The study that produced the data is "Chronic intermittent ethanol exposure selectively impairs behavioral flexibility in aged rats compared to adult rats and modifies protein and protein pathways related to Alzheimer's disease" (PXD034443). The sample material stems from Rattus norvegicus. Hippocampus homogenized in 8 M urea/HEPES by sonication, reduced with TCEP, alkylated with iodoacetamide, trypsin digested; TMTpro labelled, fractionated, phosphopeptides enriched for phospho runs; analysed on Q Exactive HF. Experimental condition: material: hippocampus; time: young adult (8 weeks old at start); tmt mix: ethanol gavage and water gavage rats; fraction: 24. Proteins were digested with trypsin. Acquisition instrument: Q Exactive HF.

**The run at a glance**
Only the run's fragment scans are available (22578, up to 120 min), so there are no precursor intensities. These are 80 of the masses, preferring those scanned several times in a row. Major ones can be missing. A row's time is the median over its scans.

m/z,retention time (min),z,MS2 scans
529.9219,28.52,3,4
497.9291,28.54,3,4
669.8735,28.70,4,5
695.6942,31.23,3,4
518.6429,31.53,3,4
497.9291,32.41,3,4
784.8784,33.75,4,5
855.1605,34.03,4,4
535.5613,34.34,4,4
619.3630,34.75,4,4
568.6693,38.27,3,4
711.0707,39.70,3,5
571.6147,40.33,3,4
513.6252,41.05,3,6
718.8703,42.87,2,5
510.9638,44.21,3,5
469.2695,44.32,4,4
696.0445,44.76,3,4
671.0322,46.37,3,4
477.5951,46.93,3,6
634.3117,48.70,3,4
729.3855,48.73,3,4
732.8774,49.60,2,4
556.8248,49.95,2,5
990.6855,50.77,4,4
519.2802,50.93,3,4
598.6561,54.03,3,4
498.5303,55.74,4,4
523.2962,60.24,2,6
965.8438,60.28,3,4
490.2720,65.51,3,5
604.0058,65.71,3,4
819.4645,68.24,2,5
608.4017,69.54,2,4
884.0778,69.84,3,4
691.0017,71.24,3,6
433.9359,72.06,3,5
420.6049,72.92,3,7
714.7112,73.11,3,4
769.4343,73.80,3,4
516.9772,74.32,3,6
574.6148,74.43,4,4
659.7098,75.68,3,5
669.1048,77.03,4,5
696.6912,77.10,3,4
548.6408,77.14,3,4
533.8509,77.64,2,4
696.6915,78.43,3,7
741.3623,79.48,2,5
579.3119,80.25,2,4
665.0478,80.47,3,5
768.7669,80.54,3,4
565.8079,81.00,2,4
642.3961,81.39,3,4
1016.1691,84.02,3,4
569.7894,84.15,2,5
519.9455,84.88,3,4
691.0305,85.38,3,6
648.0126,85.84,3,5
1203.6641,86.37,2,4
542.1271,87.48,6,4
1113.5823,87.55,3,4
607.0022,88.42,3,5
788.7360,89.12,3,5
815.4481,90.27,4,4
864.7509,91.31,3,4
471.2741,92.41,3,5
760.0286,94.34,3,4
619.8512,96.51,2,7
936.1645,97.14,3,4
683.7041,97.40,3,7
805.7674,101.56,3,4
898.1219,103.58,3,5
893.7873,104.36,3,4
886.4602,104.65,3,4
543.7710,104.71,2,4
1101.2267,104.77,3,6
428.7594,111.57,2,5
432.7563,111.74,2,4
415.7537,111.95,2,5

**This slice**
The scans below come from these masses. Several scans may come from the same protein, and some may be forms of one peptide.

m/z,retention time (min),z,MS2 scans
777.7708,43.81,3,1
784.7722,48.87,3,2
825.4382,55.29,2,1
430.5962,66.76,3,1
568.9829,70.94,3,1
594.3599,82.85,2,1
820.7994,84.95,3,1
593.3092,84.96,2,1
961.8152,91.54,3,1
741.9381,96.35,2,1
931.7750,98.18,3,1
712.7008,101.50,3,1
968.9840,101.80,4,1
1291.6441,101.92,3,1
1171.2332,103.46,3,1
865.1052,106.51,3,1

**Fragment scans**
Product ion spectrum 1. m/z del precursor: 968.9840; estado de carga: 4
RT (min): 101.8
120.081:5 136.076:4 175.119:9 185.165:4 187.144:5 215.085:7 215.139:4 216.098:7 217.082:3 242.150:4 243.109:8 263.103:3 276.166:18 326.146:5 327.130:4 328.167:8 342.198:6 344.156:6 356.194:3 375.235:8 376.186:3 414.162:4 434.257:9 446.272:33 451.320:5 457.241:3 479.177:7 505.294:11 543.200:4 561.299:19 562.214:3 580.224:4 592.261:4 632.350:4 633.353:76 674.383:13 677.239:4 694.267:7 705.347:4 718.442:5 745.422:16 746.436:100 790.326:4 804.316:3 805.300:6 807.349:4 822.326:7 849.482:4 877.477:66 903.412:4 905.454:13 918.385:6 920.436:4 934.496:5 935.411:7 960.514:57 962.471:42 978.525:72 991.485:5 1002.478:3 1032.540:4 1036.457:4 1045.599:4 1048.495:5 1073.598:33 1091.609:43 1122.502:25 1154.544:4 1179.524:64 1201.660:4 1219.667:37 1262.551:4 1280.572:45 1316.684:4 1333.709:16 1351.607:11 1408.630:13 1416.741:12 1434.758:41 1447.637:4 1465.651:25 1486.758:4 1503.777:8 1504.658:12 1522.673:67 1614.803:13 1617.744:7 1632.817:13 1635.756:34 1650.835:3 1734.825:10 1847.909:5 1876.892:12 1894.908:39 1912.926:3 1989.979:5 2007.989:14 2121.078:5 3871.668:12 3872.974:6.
Proposed peptide: (+304.21)-EAQLMTLQNTSEFDILVIGGGATGC(+57.02)GC(+57.02)ALDAVTR [0.99]
From: Glycerol-3-phosphate dehydrogenase, mitochondrial (Gpd2, P35571)
Labelled peaks: 175.119: y1; 276.166: y2; 375.235: y3; 446.272: y4; 561.299: y5; 674.383: y6; 745.422: y7; 905.454: y8; 962.471: y9; 1122.502: y10; 1179.524: y11; 1280.572: y12; 1351.607: y13; 1408.630: y14; 1465.651: y15; 1522.673: y16; 1635.756: y17; 1734.825: y18; 1847.909: y19; 434.257: b1; 505.294: b2; 633.353: b3; 746.436: b4; 877.477: b5; 978.525: b6; 1091.609: b7; 1219.667: b8; 1333.709: b9; 1434.758: b10; 1650.835: b12; 1912.926: b14; 1262.551: y12-18; 1447.637: y15-18; 1504.658: y16-18; 1617.744: y17-18; 960.514: b6-18; 1073.598: b7-18; 1201.660: b8-18; 1316.684: b9-17; 1416.741: b10-18; 1503.777: b11-18; 1632.817: b12-18; 1894.908: b14-18; 2007.989: b15-18; 2121.078: b16-18; 718.442: a4; 849.482: a5; 187.144: internal TL-28; 215.139: internal TL; 216.098: internal NT; 217.082: internal SE; 242.150: internal QL; 243.109: internal QN; 263.103: internal FD; 326.146: internal QNT-18; 344.156: internal QNT; 356.194: internal LQN; 376.186: internal FDI; 457.241: internal TLQN; 479.177: internal SEFD; 120.081: imm F

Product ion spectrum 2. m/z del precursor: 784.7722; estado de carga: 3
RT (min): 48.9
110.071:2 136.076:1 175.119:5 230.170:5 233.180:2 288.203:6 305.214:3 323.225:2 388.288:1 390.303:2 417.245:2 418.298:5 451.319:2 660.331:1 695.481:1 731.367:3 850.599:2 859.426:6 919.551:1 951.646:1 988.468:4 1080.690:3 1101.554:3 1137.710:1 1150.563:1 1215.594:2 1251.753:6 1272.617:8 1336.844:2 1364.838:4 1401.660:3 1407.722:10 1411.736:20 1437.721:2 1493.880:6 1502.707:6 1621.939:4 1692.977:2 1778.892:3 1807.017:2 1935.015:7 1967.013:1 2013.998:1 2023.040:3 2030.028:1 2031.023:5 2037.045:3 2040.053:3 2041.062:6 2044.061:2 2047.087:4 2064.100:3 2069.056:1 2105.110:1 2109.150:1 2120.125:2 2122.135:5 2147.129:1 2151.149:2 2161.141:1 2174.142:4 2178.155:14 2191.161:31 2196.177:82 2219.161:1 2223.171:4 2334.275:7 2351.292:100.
Proposed peptide: (+304.21)-IK(+304.21)TEGNLEQANEELR [0.99]
From: Voltage-dependent L-type calcium channel subunit alpha-1C (Cacna1c, P22002) (or a close relative)
Labelled peaks: 175.119: y1; 288.203: y2; 417.245: y3; 660.331: y5; 731.367: y6; 859.426: y7; 988.468: y8; 1101.554: y9; 1215.594: y10; 1272.617: y11; 1401.660: y12; 1502.707: y13; 1935.015: y14; 418.298: b1; 850.599: b2; 951.646: b3; 1080.690: b4; 1137.710: b5; 1251.753: b6; 1364.838: b7; 1493.880: b8; 1621.939: b9; 1692.977: b10; 1807.017: b11; 2047.087: b13-18; 390.303: a1; 1336.844: a7; 305.214: whole tag

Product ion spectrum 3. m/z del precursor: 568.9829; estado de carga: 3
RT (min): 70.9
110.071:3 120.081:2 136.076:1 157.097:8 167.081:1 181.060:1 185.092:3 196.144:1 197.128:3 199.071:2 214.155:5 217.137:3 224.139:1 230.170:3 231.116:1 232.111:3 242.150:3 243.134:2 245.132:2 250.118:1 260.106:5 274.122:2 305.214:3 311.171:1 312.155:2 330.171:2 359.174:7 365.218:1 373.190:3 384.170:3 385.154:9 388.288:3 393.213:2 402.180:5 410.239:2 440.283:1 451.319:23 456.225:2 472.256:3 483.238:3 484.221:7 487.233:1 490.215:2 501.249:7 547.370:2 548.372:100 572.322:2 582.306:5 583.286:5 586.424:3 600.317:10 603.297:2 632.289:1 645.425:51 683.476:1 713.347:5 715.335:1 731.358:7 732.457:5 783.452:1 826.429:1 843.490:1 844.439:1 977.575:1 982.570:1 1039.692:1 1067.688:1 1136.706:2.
Proposed peptide: QIC(+57.02)VVMLESPPK(+304.21) [0.99]
From: Poly(rC) binding protein 2 (Pcbp2, A0A8I6AP00)
Labelled peaks: 451.319: y1; 548.372: y2; 645.425: y3; 732.457: y4; 242.150: b2; 402.180: b3; 501.249: b4; 600.317: b5; 731.358: b6; 844.439: b7; 843.490: y5-18; 224.139: b2-18; 384.170: b3-18; 385.154: b3-17; 483.238: b4-18; 484.221: b4-17; 582.306: b5-18; 583.286: b5-17; 713.347: b6-18; 826.429: b7-18; 214.155: a2; 572.322: a5; 157.097: internal SP-28; 167.081: internal SP-18; 185.092: internal SP; 217.137: internal ML-28; 231.116: internal VM; 232.111: internal C(+57.02)V-28; 243.134: internal LE; 245.132: internal ML; 260.106: internal C(+57.02)V; 274.122: internal IC(+57.02); 359.174: internal C(+57.02)VV; 373.190: internal IC(+57.02)V; 472.256: internal IC(+57.02)VV; 490.215: internal C(+57.02)VVM; 305.214: whole tag

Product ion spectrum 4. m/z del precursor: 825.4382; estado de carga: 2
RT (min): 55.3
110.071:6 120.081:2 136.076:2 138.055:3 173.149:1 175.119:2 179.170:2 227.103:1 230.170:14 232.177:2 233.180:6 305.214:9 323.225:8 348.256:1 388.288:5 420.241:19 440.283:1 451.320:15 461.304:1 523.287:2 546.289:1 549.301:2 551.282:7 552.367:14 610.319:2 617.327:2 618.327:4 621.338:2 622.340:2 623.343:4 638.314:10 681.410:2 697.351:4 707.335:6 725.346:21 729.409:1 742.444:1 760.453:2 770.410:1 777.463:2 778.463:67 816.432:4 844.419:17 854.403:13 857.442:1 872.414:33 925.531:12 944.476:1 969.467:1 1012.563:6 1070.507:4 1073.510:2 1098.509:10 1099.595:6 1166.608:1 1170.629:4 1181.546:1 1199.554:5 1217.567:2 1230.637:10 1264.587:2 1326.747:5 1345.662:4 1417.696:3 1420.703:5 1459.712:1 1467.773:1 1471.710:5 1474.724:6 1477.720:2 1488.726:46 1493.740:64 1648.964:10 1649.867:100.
Proposed peptide: (+304.21)-DMSSFPETK(+304.21) [0.99]
From: 1-phosphatidylinositol 4,5-bisphosphate phosphodiesterase gamma-1 (Plcg1, P10686)
Labelled peaks: 451.320: y1; 552.367: y2; 681.410: y3; 778.463: y4; 925.531: y5; 1012.563: y6; 1099.595: y7; 1230.637: y8; 420.241: b1; 551.282: b2; 638.314: b3; 725.346: b4; 872.414: b5; 969.467: b6; 1098.509: b7; 1199.554: b8; 760.453: y4-18; 707.335: b4-18; 854.403: b5-18; 1181.546: b8-18; 523.287: a2; 610.319: a3; 697.351: a4; 844.419: a5; 1070.507: a7; 816.432: prec-18^2; 1649.867: prec; 227.103: internal PE; 120.081: imm F; 305.214: whole tag

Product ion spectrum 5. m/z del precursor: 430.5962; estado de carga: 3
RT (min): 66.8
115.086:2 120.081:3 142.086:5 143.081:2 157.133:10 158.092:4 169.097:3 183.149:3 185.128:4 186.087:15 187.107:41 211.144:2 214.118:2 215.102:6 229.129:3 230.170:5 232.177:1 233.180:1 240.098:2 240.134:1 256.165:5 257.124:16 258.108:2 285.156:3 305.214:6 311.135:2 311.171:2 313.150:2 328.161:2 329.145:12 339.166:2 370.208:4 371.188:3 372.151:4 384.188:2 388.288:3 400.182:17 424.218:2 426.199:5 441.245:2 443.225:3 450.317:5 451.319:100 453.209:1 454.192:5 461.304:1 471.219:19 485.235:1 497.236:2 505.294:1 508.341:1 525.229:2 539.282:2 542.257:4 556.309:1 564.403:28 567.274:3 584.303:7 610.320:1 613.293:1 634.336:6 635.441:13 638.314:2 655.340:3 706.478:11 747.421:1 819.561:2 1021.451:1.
Proposed peptide: DVNAAIAAIK(+304.21) [0.99]
From: Tubulin alpha-4A chain (Tuba4a, Q5XIF6)
Labelled peaks: 451.319: y1; 564.403: y2; 635.441: y3; 706.478: y4; 819.561: y5; 215.102: b2; 329.145: b3; 400.182: b4; 471.219: b5; 584.303: b6; 655.340: b7; 311.135: b3-18; 453.209: b5-18; 454.192: b5-17; 567.274: b6-17; 638.314: b7-17; 187.107: a2; 443.225: a5; 556.309: a6; 115.086: internal AA-28; 143.081: internal AA; 157.133: internal AI-28; 158.092: internal NA-28; 185.128: internal AI; 186.087: internal NA; 214.118: internal VN; 256.165: internal AAI; 257.124: internal NAA; 285.156: internal VNA; 370.208: internal NAAI; 305.214: whole tag

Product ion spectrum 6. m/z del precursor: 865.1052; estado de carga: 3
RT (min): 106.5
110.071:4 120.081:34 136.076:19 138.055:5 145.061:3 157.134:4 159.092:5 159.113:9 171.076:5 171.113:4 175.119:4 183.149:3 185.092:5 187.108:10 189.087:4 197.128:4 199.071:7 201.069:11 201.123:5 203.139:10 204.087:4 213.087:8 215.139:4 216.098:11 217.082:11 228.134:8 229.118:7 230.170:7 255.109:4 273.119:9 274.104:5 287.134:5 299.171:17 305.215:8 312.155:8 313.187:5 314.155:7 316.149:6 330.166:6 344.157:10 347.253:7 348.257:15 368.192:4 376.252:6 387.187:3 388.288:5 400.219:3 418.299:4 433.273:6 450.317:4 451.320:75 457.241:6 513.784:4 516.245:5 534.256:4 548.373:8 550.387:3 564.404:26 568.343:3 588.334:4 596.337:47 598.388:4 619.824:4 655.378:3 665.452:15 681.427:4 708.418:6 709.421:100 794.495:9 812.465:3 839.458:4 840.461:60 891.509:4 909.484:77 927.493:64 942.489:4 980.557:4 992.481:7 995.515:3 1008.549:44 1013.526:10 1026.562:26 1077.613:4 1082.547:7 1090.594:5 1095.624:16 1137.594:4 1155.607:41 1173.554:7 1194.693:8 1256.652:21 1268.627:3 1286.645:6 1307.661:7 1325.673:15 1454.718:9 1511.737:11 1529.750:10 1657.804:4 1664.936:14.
Proposed peptide: unknown

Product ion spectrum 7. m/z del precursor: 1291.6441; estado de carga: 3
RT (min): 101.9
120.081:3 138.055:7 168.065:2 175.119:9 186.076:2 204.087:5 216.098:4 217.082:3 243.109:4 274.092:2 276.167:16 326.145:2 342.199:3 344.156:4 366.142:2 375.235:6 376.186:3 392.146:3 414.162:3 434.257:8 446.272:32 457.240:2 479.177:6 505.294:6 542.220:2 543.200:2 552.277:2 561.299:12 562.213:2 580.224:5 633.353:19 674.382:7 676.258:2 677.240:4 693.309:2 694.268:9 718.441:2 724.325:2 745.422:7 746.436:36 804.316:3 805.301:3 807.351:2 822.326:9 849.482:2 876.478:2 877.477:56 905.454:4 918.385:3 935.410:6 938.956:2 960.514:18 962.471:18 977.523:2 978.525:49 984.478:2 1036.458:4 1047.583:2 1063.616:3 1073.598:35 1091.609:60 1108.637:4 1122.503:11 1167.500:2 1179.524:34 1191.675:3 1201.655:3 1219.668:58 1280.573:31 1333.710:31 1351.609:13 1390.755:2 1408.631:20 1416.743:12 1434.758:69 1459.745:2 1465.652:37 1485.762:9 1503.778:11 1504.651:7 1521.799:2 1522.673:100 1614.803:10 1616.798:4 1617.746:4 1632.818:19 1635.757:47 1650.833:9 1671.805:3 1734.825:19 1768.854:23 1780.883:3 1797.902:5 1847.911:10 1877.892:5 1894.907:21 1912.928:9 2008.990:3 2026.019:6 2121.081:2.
Same neutral mass as scan 1, in a different charge state and at about the same time. Recurring here: scan 1's y12, y13, y14, y15, y16, y17, y18 and y19.
Proposed peptide: (+304.21)-EAQLMTLQNTSEFDILVIGGGATGC(+57.02)GC(+57.02)ALDAVTR [0.99]
From: Glycerol-3-phosphate dehydrogenase, mitochondrial (Gpd2, P35571)
Labelled peaks: 175.119: y1; 276.167: y2; 375.235: y3; 446.272: y4; 561.299: y5; 674.382: y6; 745.422: y7; 905.454: y8; 962.471: y9; 1122.503: y10; 1179.524: y11; 1280.573: y12; 1351.609: y13; 1408.631: y14; 1465.652: y15; 1522.673: y16; 1635.757: y17; 1734.825: y18; 1847.911: y19; 434.257: b1; 505.294: b2; 633.353: b3; 746.436: b4; 877.477: b5; 978.525: b6; 1091.609: b7; 1219.668: b8; 1333.710: b9; 1434.758: b10; 1521.799: b11; 1650.833: b12; 1797.902: b13; 1912.928: b14; 2026.019: b15; 724.325: y15-18^2; 1504.651: y16-18; 1617.746: y17-18; 960.514: b6-18; 1073.598: b7-18; 1201.655: b8-18; 1416.743: b10-18; 1503.778: b11-18; 1632.818: b12-18; 1780.883: b13-17; 1894.907: b14-18; 2008.990: b15-17; 2121.081: b16-18; 718.441: a4; 849.482: a5; 1063.616: a7; 1191.675: a8; 216.098: internal NT; 217.082: internal SE; 243.109: internal QN; 326.145: internal QNT-18; 344.156: internal QNT; 376.186: internal FDI; 392.146: internal EFD; 457.240: internal TLQN; 479.177: internal SEFD; 120.081: imm F

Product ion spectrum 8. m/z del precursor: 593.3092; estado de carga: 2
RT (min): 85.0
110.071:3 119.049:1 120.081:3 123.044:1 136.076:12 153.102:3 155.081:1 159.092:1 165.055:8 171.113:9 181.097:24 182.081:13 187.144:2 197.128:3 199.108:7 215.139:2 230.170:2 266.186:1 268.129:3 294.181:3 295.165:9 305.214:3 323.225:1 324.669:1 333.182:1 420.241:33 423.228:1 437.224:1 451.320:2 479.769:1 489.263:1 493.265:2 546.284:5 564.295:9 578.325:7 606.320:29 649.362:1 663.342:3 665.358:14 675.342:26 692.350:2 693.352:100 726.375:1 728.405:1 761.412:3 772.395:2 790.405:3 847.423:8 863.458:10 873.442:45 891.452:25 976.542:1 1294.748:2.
Proposed peptide: (+304.21)-DWSPTLY [0.99]
From: Glycerol-3-phosphate dehydrogenase, mitochondrial (Gpd2, P35571)
Labelled peaks: 182.081: y1; 295.165: y2; 493.265: y4; 420.241: b1; 606.320: b2; 693.352: b3; 790.405: b4; 891.452: b5; 675.342: b3-18; 772.395: b4-18; 873.442: b5-18; 578.325: a2; 665.358: a3; 863.458: a5; 171.113: internal PT-28; 181.097: internal PT-18; 187.144: internal TL-28; 197.128: internal TL-18; 199.108: internal PT; 215.139: internal TL; 136.076: imm Y; 159.092: imm W; 305.214: whole tag

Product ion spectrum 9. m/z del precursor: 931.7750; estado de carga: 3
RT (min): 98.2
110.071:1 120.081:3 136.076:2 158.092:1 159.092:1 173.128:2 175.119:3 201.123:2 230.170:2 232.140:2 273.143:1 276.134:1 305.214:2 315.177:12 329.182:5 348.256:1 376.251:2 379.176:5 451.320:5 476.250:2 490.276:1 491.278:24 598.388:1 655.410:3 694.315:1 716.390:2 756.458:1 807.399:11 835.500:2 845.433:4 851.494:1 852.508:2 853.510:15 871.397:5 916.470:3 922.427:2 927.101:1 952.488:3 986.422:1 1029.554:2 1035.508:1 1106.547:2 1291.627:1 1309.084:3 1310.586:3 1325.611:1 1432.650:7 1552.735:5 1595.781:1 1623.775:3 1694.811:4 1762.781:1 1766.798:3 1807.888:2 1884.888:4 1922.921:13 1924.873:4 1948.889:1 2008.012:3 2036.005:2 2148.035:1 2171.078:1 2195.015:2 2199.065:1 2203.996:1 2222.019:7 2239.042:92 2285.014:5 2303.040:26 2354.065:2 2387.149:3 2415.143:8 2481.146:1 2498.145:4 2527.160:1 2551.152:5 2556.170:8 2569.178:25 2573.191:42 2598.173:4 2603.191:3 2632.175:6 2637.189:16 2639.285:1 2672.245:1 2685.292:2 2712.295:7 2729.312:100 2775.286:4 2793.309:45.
Proposed peptide: unidentified

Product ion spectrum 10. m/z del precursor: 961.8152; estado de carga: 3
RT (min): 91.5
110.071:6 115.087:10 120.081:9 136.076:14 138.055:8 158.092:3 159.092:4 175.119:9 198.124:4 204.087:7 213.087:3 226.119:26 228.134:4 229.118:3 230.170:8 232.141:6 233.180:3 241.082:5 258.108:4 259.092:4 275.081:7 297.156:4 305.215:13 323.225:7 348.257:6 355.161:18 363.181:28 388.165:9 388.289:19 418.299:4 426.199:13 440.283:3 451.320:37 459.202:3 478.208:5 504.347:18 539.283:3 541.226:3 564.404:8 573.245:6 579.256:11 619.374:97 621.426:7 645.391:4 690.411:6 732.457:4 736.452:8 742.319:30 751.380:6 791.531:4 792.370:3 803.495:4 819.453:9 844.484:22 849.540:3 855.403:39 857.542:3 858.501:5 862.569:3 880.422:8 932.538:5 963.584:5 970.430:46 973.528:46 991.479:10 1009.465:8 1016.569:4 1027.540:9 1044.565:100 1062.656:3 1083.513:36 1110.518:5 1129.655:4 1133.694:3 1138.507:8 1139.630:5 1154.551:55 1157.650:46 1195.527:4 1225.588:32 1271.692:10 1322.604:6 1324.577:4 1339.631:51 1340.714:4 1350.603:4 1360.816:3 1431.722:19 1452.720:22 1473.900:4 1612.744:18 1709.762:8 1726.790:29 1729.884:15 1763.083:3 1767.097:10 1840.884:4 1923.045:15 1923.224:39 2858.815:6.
Proposed peptide: K(+304.21)ADPQEAINC(+57.02)LNAAIDIYTDMGR [0.99]
From: Beta-soluble NSF attachment protein (Napb, P85969)
Labelled peaks: 175.119: y1; 232.141: y2; 363.181: y3; 478.208: y4; 579.256: y5; 742.319: y6; 855.403: y7; 970.430: y8; 1083.513: y9; 1154.551: y10; 1225.588: y11; 1339.631: y12; 1452.720: y13; 1612.744: y14; 1726.790: y15; 504.347: b2; 619.374: b3; 844.484: b5; 973.528: b6; 1044.565: b7; 1157.650: b8; 1271.692: b9; 1431.722: b10; 1729.884: b13; 158.092: y1-17; 1322.604: y12-17; 1709.762: y15-17; 1027.540: b7-17; 1139.630: b8-18; 1016.569: a7; 1129.655: a8; 198.124: internal PQ-28; 213.087: internal DP; 226.119: internal PQ; 228.134: internal IN; 229.118: internal ID; 258.108: internal QE; 275.081: internal NC(+57.02); 355.161: internal PQE; 388.165: internal INC(+57.02); 426.199: internal PQEA; 459.202: internal AINC(+57.02); 539.283: internal PQEAI; 136.076: imm Y; 305.215: whole tag

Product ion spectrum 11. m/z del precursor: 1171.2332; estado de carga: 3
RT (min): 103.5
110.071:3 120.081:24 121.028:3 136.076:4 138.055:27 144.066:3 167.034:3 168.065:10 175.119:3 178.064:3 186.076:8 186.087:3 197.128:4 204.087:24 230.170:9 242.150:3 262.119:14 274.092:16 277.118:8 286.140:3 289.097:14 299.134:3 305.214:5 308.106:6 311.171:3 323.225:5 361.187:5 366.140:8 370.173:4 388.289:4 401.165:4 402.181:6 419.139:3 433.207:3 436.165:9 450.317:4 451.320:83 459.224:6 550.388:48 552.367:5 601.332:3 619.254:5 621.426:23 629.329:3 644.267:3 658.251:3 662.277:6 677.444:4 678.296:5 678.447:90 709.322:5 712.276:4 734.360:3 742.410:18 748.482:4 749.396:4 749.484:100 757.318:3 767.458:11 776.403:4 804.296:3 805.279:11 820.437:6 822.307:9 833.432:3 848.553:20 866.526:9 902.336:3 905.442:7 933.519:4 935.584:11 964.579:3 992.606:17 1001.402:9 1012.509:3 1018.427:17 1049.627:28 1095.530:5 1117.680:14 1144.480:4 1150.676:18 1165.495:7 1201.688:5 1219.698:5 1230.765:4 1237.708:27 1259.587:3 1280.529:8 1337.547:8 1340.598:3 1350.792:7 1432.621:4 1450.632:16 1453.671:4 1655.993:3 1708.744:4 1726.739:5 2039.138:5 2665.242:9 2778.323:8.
Proposed peptide: FNVGEDC(+57.02)PVFDGLFEFC(+57.02)QLSTGGSVAGAVK(+304.21) [0.99]
From: histone deacetylase (Hdac2, B1WBY8)
Labelled peaks: 451.320: y1; 550.388: y2; 621.426: y3; 678.447: y4; 749.484: y5; 848.553: y6; 935.584: y7; 992.606: y8; 1049.627: y9; 1150.676: y10; 1237.708: y11; 1350.792: y12; 262.119: b2; 361.187: b3; 662.277: b6; 822.307: b7; 1018.427: b9; 1165.495: b10; 1280.529: b11; 1337.547: b12; 1450.632: b13; 1726.739: b15; 1219.698: y11-18; 644.267: b6-18; 804.296: b7-18; 805.279: b7-17; 902.336: b8-17; 1001.402: b9-17; 1432.621: b13-18; 1708.744: b15-18; 197.128: internal PV; 242.150: internal QL; 277.118: internal FE; 286.140: internal VGE; 289.097: internal C(+57.02)Q; 308.106: internal FC(+57.02); 401.165: internal VGED; 402.181: internal C(+57.02)QL; 433.207: internal FDGL; 436.165: internal FC(+57.02)Q; 459.224: internal PVFD; 629.329: internal PVFDGL; 120.081: imm F; 305.214: whole tag

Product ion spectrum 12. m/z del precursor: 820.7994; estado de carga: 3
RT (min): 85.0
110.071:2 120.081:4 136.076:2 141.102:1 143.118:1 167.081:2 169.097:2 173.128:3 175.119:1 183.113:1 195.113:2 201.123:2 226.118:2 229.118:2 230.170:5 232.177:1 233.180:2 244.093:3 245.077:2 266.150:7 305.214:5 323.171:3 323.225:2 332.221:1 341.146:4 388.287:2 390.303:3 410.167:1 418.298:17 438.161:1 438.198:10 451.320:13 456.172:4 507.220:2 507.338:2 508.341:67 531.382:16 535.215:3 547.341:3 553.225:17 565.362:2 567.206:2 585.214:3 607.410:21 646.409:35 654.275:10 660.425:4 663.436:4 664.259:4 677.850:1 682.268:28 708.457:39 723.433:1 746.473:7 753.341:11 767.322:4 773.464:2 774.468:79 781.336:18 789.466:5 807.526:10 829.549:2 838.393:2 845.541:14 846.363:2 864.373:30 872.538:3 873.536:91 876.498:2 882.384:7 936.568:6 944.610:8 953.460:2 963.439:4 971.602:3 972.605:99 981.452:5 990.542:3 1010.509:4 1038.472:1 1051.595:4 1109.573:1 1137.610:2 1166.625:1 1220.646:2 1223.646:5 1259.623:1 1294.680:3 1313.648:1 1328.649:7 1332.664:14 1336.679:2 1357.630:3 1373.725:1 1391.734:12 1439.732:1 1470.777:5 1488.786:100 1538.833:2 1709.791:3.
Proposed peptide: (+304.21)-LLDQVVPPAGDDEVTVGK(+304.21) [0.99]
From: Voltage-dependent L-type calcium channel subunit alpha-1C (Cacna1c, P22002) (or a close relative)
Labelled peaks: 451.320: y1; 508.341: y2; 607.410: y3; 708.457: y4; 807.526: y5; 936.568: y6; 1051.595: y7; 1166.625: y8; 1223.646: y9; 1294.680: y10; 1391.734: y11; 1488.786: y12; 418.298: b1; 531.382: b2; 646.409: b3; 774.468: b4; 873.536: b5; 972.605: b6; 1373.725: y11-18; 1470.777: y12-18; 390.303: a1; 746.473: a4; 845.541: a5; 944.610: a6; 141.102: internal PA-28; 169.097: internal PA; 173.128: internal VT-28; 183.113: internal VT-18; 195.113: internal PP; 201.123: internal VT; 226.118: internal PAG; 229.118: internal LD; 244.093: internal DQ; 245.077: internal DE; 266.150: internal PPA; 323.171: internal PPAG; 341.146: internal PAGD; 438.198: internal PPAGD; 456.172: internal PAGDD; 553.225: internal PPAGDD; 585.214: internal PAGDDE; 305.214: whole tag

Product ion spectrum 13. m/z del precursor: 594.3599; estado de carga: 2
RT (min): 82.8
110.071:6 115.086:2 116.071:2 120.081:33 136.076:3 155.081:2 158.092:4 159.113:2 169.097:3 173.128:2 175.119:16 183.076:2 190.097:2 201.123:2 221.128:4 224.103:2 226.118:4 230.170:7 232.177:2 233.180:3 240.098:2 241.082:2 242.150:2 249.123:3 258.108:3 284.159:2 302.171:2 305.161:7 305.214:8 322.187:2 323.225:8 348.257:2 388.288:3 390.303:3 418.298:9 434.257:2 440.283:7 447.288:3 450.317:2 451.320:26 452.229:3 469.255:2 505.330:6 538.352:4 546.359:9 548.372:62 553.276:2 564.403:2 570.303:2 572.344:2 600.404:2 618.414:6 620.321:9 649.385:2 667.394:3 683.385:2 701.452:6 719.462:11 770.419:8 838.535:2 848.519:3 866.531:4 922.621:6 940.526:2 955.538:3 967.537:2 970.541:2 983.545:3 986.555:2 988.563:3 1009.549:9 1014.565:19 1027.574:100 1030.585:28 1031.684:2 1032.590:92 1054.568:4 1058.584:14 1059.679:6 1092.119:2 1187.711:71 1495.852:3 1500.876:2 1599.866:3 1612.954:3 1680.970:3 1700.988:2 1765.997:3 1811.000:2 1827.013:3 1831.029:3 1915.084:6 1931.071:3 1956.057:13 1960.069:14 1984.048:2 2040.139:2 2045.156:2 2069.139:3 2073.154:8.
Proposed peptide: (+304.21)-ISITFFR [0.99]
From: Voltage-dependent L-type calcium channel subunit alpha-1C (Cacna1c, P22002) (or a close relative)
Labelled peaks: 175.119: y1; 322.187: y2; 469.255: y3; 570.303: y4; 683.385: y5; 770.419: y6; 418.298: b1; 505.330: b2; 618.414: b3; 719.462: b4; 866.531: b5; 158.092: y1-17; 305.161: y2-17; 452.229: y3-17; 553.276: y4-17; 600.404: b3-18; 701.452: b4-18; 848.519: b5-18; 390.303: a1; 838.535: a5; 1187.711: prec; 120.081: imm F; 305.214: whole tag

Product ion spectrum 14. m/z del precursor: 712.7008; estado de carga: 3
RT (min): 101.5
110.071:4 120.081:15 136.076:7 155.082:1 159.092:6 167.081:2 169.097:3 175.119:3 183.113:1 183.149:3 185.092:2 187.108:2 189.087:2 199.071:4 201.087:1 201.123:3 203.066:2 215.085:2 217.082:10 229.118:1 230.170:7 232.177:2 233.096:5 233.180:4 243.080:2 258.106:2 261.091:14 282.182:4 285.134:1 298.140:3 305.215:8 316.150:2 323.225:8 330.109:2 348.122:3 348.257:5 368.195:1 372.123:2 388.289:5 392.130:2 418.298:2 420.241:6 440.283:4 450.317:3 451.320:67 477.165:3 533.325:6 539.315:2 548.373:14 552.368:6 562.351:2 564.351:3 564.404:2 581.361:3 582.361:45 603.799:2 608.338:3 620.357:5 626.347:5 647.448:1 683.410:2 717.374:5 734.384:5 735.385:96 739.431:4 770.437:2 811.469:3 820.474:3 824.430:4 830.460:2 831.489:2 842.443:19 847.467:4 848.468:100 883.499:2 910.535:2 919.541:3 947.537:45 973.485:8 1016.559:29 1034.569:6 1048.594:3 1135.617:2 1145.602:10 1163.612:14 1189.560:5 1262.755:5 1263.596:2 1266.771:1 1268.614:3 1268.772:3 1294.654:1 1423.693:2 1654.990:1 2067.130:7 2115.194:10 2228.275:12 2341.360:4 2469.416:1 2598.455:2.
Proposed peptide: (+304.21)-DLSDLVSEMEMMK(+304.21) [0.99]
From: Fibroblast growth factor receptor (Fgfr2, F1LSG7)
Labelled peaks: 451.320: y1; 582.361: y2; 842.443: y4; 973.485: y5; 1189.560: y7; 420.241: b1; 533.325: b2; 620.357: b3; 735.385: b4; 848.468: b5; 947.537: b6; 1034.569: b7; 1163.612: b8; 1294.654: b9; 1423.693: b10; 564.351: y2-18; 824.430: y4-18; 717.374: b4-18; 830.460: b5-18; 1016.559: b7-18; 1145.602: b8-18; 820.474: a5; 919.541: a6; 1135.617: a8; 169.097: internal VS-18; 183.113: internal LS-18; 187.108: internal VS; 189.087: internal SE-28; 199.071: internal SE-18; 201.123: internal LS; 203.066: internal SD; 217.082: internal SE; 229.118: internal DL; 233.096: internal EM-28; 243.080: internal EM-18; 261.091: internal EM; 298.140: internal LSD-18; 316.150: internal LSD; 348.122: internal SEM; 392.130: internal MEM; 477.165: internal SEME; 305.215: whole tag

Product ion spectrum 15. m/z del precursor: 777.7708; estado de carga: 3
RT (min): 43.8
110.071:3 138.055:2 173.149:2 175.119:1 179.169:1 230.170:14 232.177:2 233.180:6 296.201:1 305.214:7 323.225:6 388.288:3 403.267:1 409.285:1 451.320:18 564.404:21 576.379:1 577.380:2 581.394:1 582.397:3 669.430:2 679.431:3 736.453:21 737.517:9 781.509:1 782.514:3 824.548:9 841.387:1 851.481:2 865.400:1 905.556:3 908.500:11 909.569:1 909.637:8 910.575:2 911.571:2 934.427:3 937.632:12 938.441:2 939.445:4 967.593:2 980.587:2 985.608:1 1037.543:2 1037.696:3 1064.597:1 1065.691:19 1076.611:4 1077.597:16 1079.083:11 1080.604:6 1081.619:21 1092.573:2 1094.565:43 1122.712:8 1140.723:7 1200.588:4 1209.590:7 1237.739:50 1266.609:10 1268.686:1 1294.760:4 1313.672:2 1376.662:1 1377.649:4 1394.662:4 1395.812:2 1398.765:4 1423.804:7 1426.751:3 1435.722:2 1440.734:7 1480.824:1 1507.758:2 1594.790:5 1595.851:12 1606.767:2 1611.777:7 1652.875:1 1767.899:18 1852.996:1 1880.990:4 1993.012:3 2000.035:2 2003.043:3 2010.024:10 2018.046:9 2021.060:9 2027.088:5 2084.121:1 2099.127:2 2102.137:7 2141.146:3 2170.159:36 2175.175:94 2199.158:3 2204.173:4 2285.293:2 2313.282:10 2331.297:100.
Proposed peptide: (+304.21)-K(+304.21)SIQGDGEGDGDLK(+304.21) [0.99]
From: Beta-soluble NSF attachment protein (Napb, P85969)
Labelled peaks: 451.320: y1; 564.404: y2; 679.431: y3; 736.453: y4; 851.481: y5; 908.500: y6; 1037.543: y7; 1094.565: y8; 1209.590: y9; 1266.609: y10; 1394.662: y11; 1507.758: y12; 1594.790: y13; 737.517: b1; 824.548: b2; 937.632: b3; 1065.691: b4; 1122.712: b5; 1237.739: b6; 1294.760: b7; 1423.804: b8; 1480.824: b9; 1595.851: b10; 1652.875: b11; 1767.899: b12; 1880.990: b13; 1376.662: y11-18; 1377.649: y11-17; 909.637: a3; 1037.696: a4; 1395.812: a8; 1852.996: a13; 2331.297: prec; 305.214: whole tag

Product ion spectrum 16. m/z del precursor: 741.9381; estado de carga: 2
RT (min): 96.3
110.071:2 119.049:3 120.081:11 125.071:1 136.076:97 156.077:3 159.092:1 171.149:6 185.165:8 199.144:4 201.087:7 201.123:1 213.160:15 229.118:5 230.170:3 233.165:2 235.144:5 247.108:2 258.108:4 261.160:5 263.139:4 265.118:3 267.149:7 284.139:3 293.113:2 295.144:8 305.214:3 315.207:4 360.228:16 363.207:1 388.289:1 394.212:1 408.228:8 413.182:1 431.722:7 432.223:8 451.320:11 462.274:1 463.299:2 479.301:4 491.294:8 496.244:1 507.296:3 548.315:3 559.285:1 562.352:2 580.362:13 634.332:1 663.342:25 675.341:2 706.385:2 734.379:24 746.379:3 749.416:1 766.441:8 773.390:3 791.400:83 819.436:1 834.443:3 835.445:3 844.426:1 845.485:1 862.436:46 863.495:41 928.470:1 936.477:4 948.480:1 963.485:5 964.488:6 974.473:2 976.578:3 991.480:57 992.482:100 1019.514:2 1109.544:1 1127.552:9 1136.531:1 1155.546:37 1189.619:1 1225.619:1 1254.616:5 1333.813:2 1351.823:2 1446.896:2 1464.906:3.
Proposed peptide: VIFFLPWEK(+304.21) [0.99]
From: Glycerol-3-phosphate dehydrogenase, mitochondrial (Gpd2, P35571)
Labelled peaks: 451.320: y1; 580.362: y2; 766.441: y3; 863.495: y4; 976.578: y5; 213.160: b2; 360.228: b3; 507.296: b4; 562.352: y2-18; 749.416: y3-17; 845.485: y4-18; 185.165: a2; 479.301: a4; 120.081: imm F; 159.092: imm W; 305.214: whole tag

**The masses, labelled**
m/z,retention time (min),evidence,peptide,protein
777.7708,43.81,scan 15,(+304.21)-K(+304.21)SIQGDGEGDGDLK(+304.21),Napb
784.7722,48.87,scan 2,(+304.21)-IK(+304.21)TEGNLEQANEELR,Cacna1c (or a close relative)
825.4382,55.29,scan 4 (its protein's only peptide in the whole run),(+304.21)-DMSSFPETK(+304.21),Plcg1 (rests on one peptide)
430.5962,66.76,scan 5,DVNAAIAAIK(+304.21),Tuba4a
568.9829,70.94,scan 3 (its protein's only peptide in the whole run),QIC(+57.02)VVMLESPPK(+304.21),Pcbp2 (rests on one peptide)
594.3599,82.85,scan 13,(+304.21)-ISITFFR,Cacna1c (or a close relative)
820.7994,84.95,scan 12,(+304.21)-LLDQVVPPAGDDEVTVGK(+304.21),Cacna1c (or a close relative)
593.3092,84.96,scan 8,(+304.21)-DWSPTLY,Gpd2
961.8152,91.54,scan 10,K(+304.21)ADPQEAINC(+57.02)LNAAIDIYTDMGR,Napb
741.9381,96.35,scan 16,VIFFLPWEK(+304.21),Gpd2
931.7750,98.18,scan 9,unlabelled,-
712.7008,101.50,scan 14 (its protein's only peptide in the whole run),(+304.21)-DLSDLVSEMEMMK(+304.21),Fgfr2 (rests on one peptide)
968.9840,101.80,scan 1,(+304.21)-EAQLMTLQNTSEFDILVIGGGATGC(+57.02)GC(+57.02)ALDAVTR,Gpd2
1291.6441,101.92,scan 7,(+304.21)-EAQLMTLQNTSEFDILVIGGGATGC(+57.02)GC(+57.02)ALDAVTR,Gpd2
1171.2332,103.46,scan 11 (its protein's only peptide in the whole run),FNVGEDC(+57.02)PVFDGLFEFC(+57.02)QLSTGGSVAGAVK(+304.21),Hdac2 (rests on one peptide)
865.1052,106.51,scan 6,unlabelled,-

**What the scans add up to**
- Scans 1, 7, 8 and 16: 3 peptides of Glycerol-3-phosphate dehydrogenase, mitochondrial (Gpd2, P35571). These scans cover residues 58-91, 340-348 and 474-480 of its 727 residues.
- Scans 2, 12 and 13: 3 peptides of Voltage-dependent L-type calcium channel subunit alpha-1C (Cacna1c, P22002). These scans cover residues 1352-1358, 1601-1615 and 1629-1646 of its 2169 residues. Each could also come from a close relative.
- Scans 10 and 15: 2 peptides of Beta-soluble NSF attachment protein (Napb, P85969). These scans cover residues 94-116 and 284-297 of its 297 residues.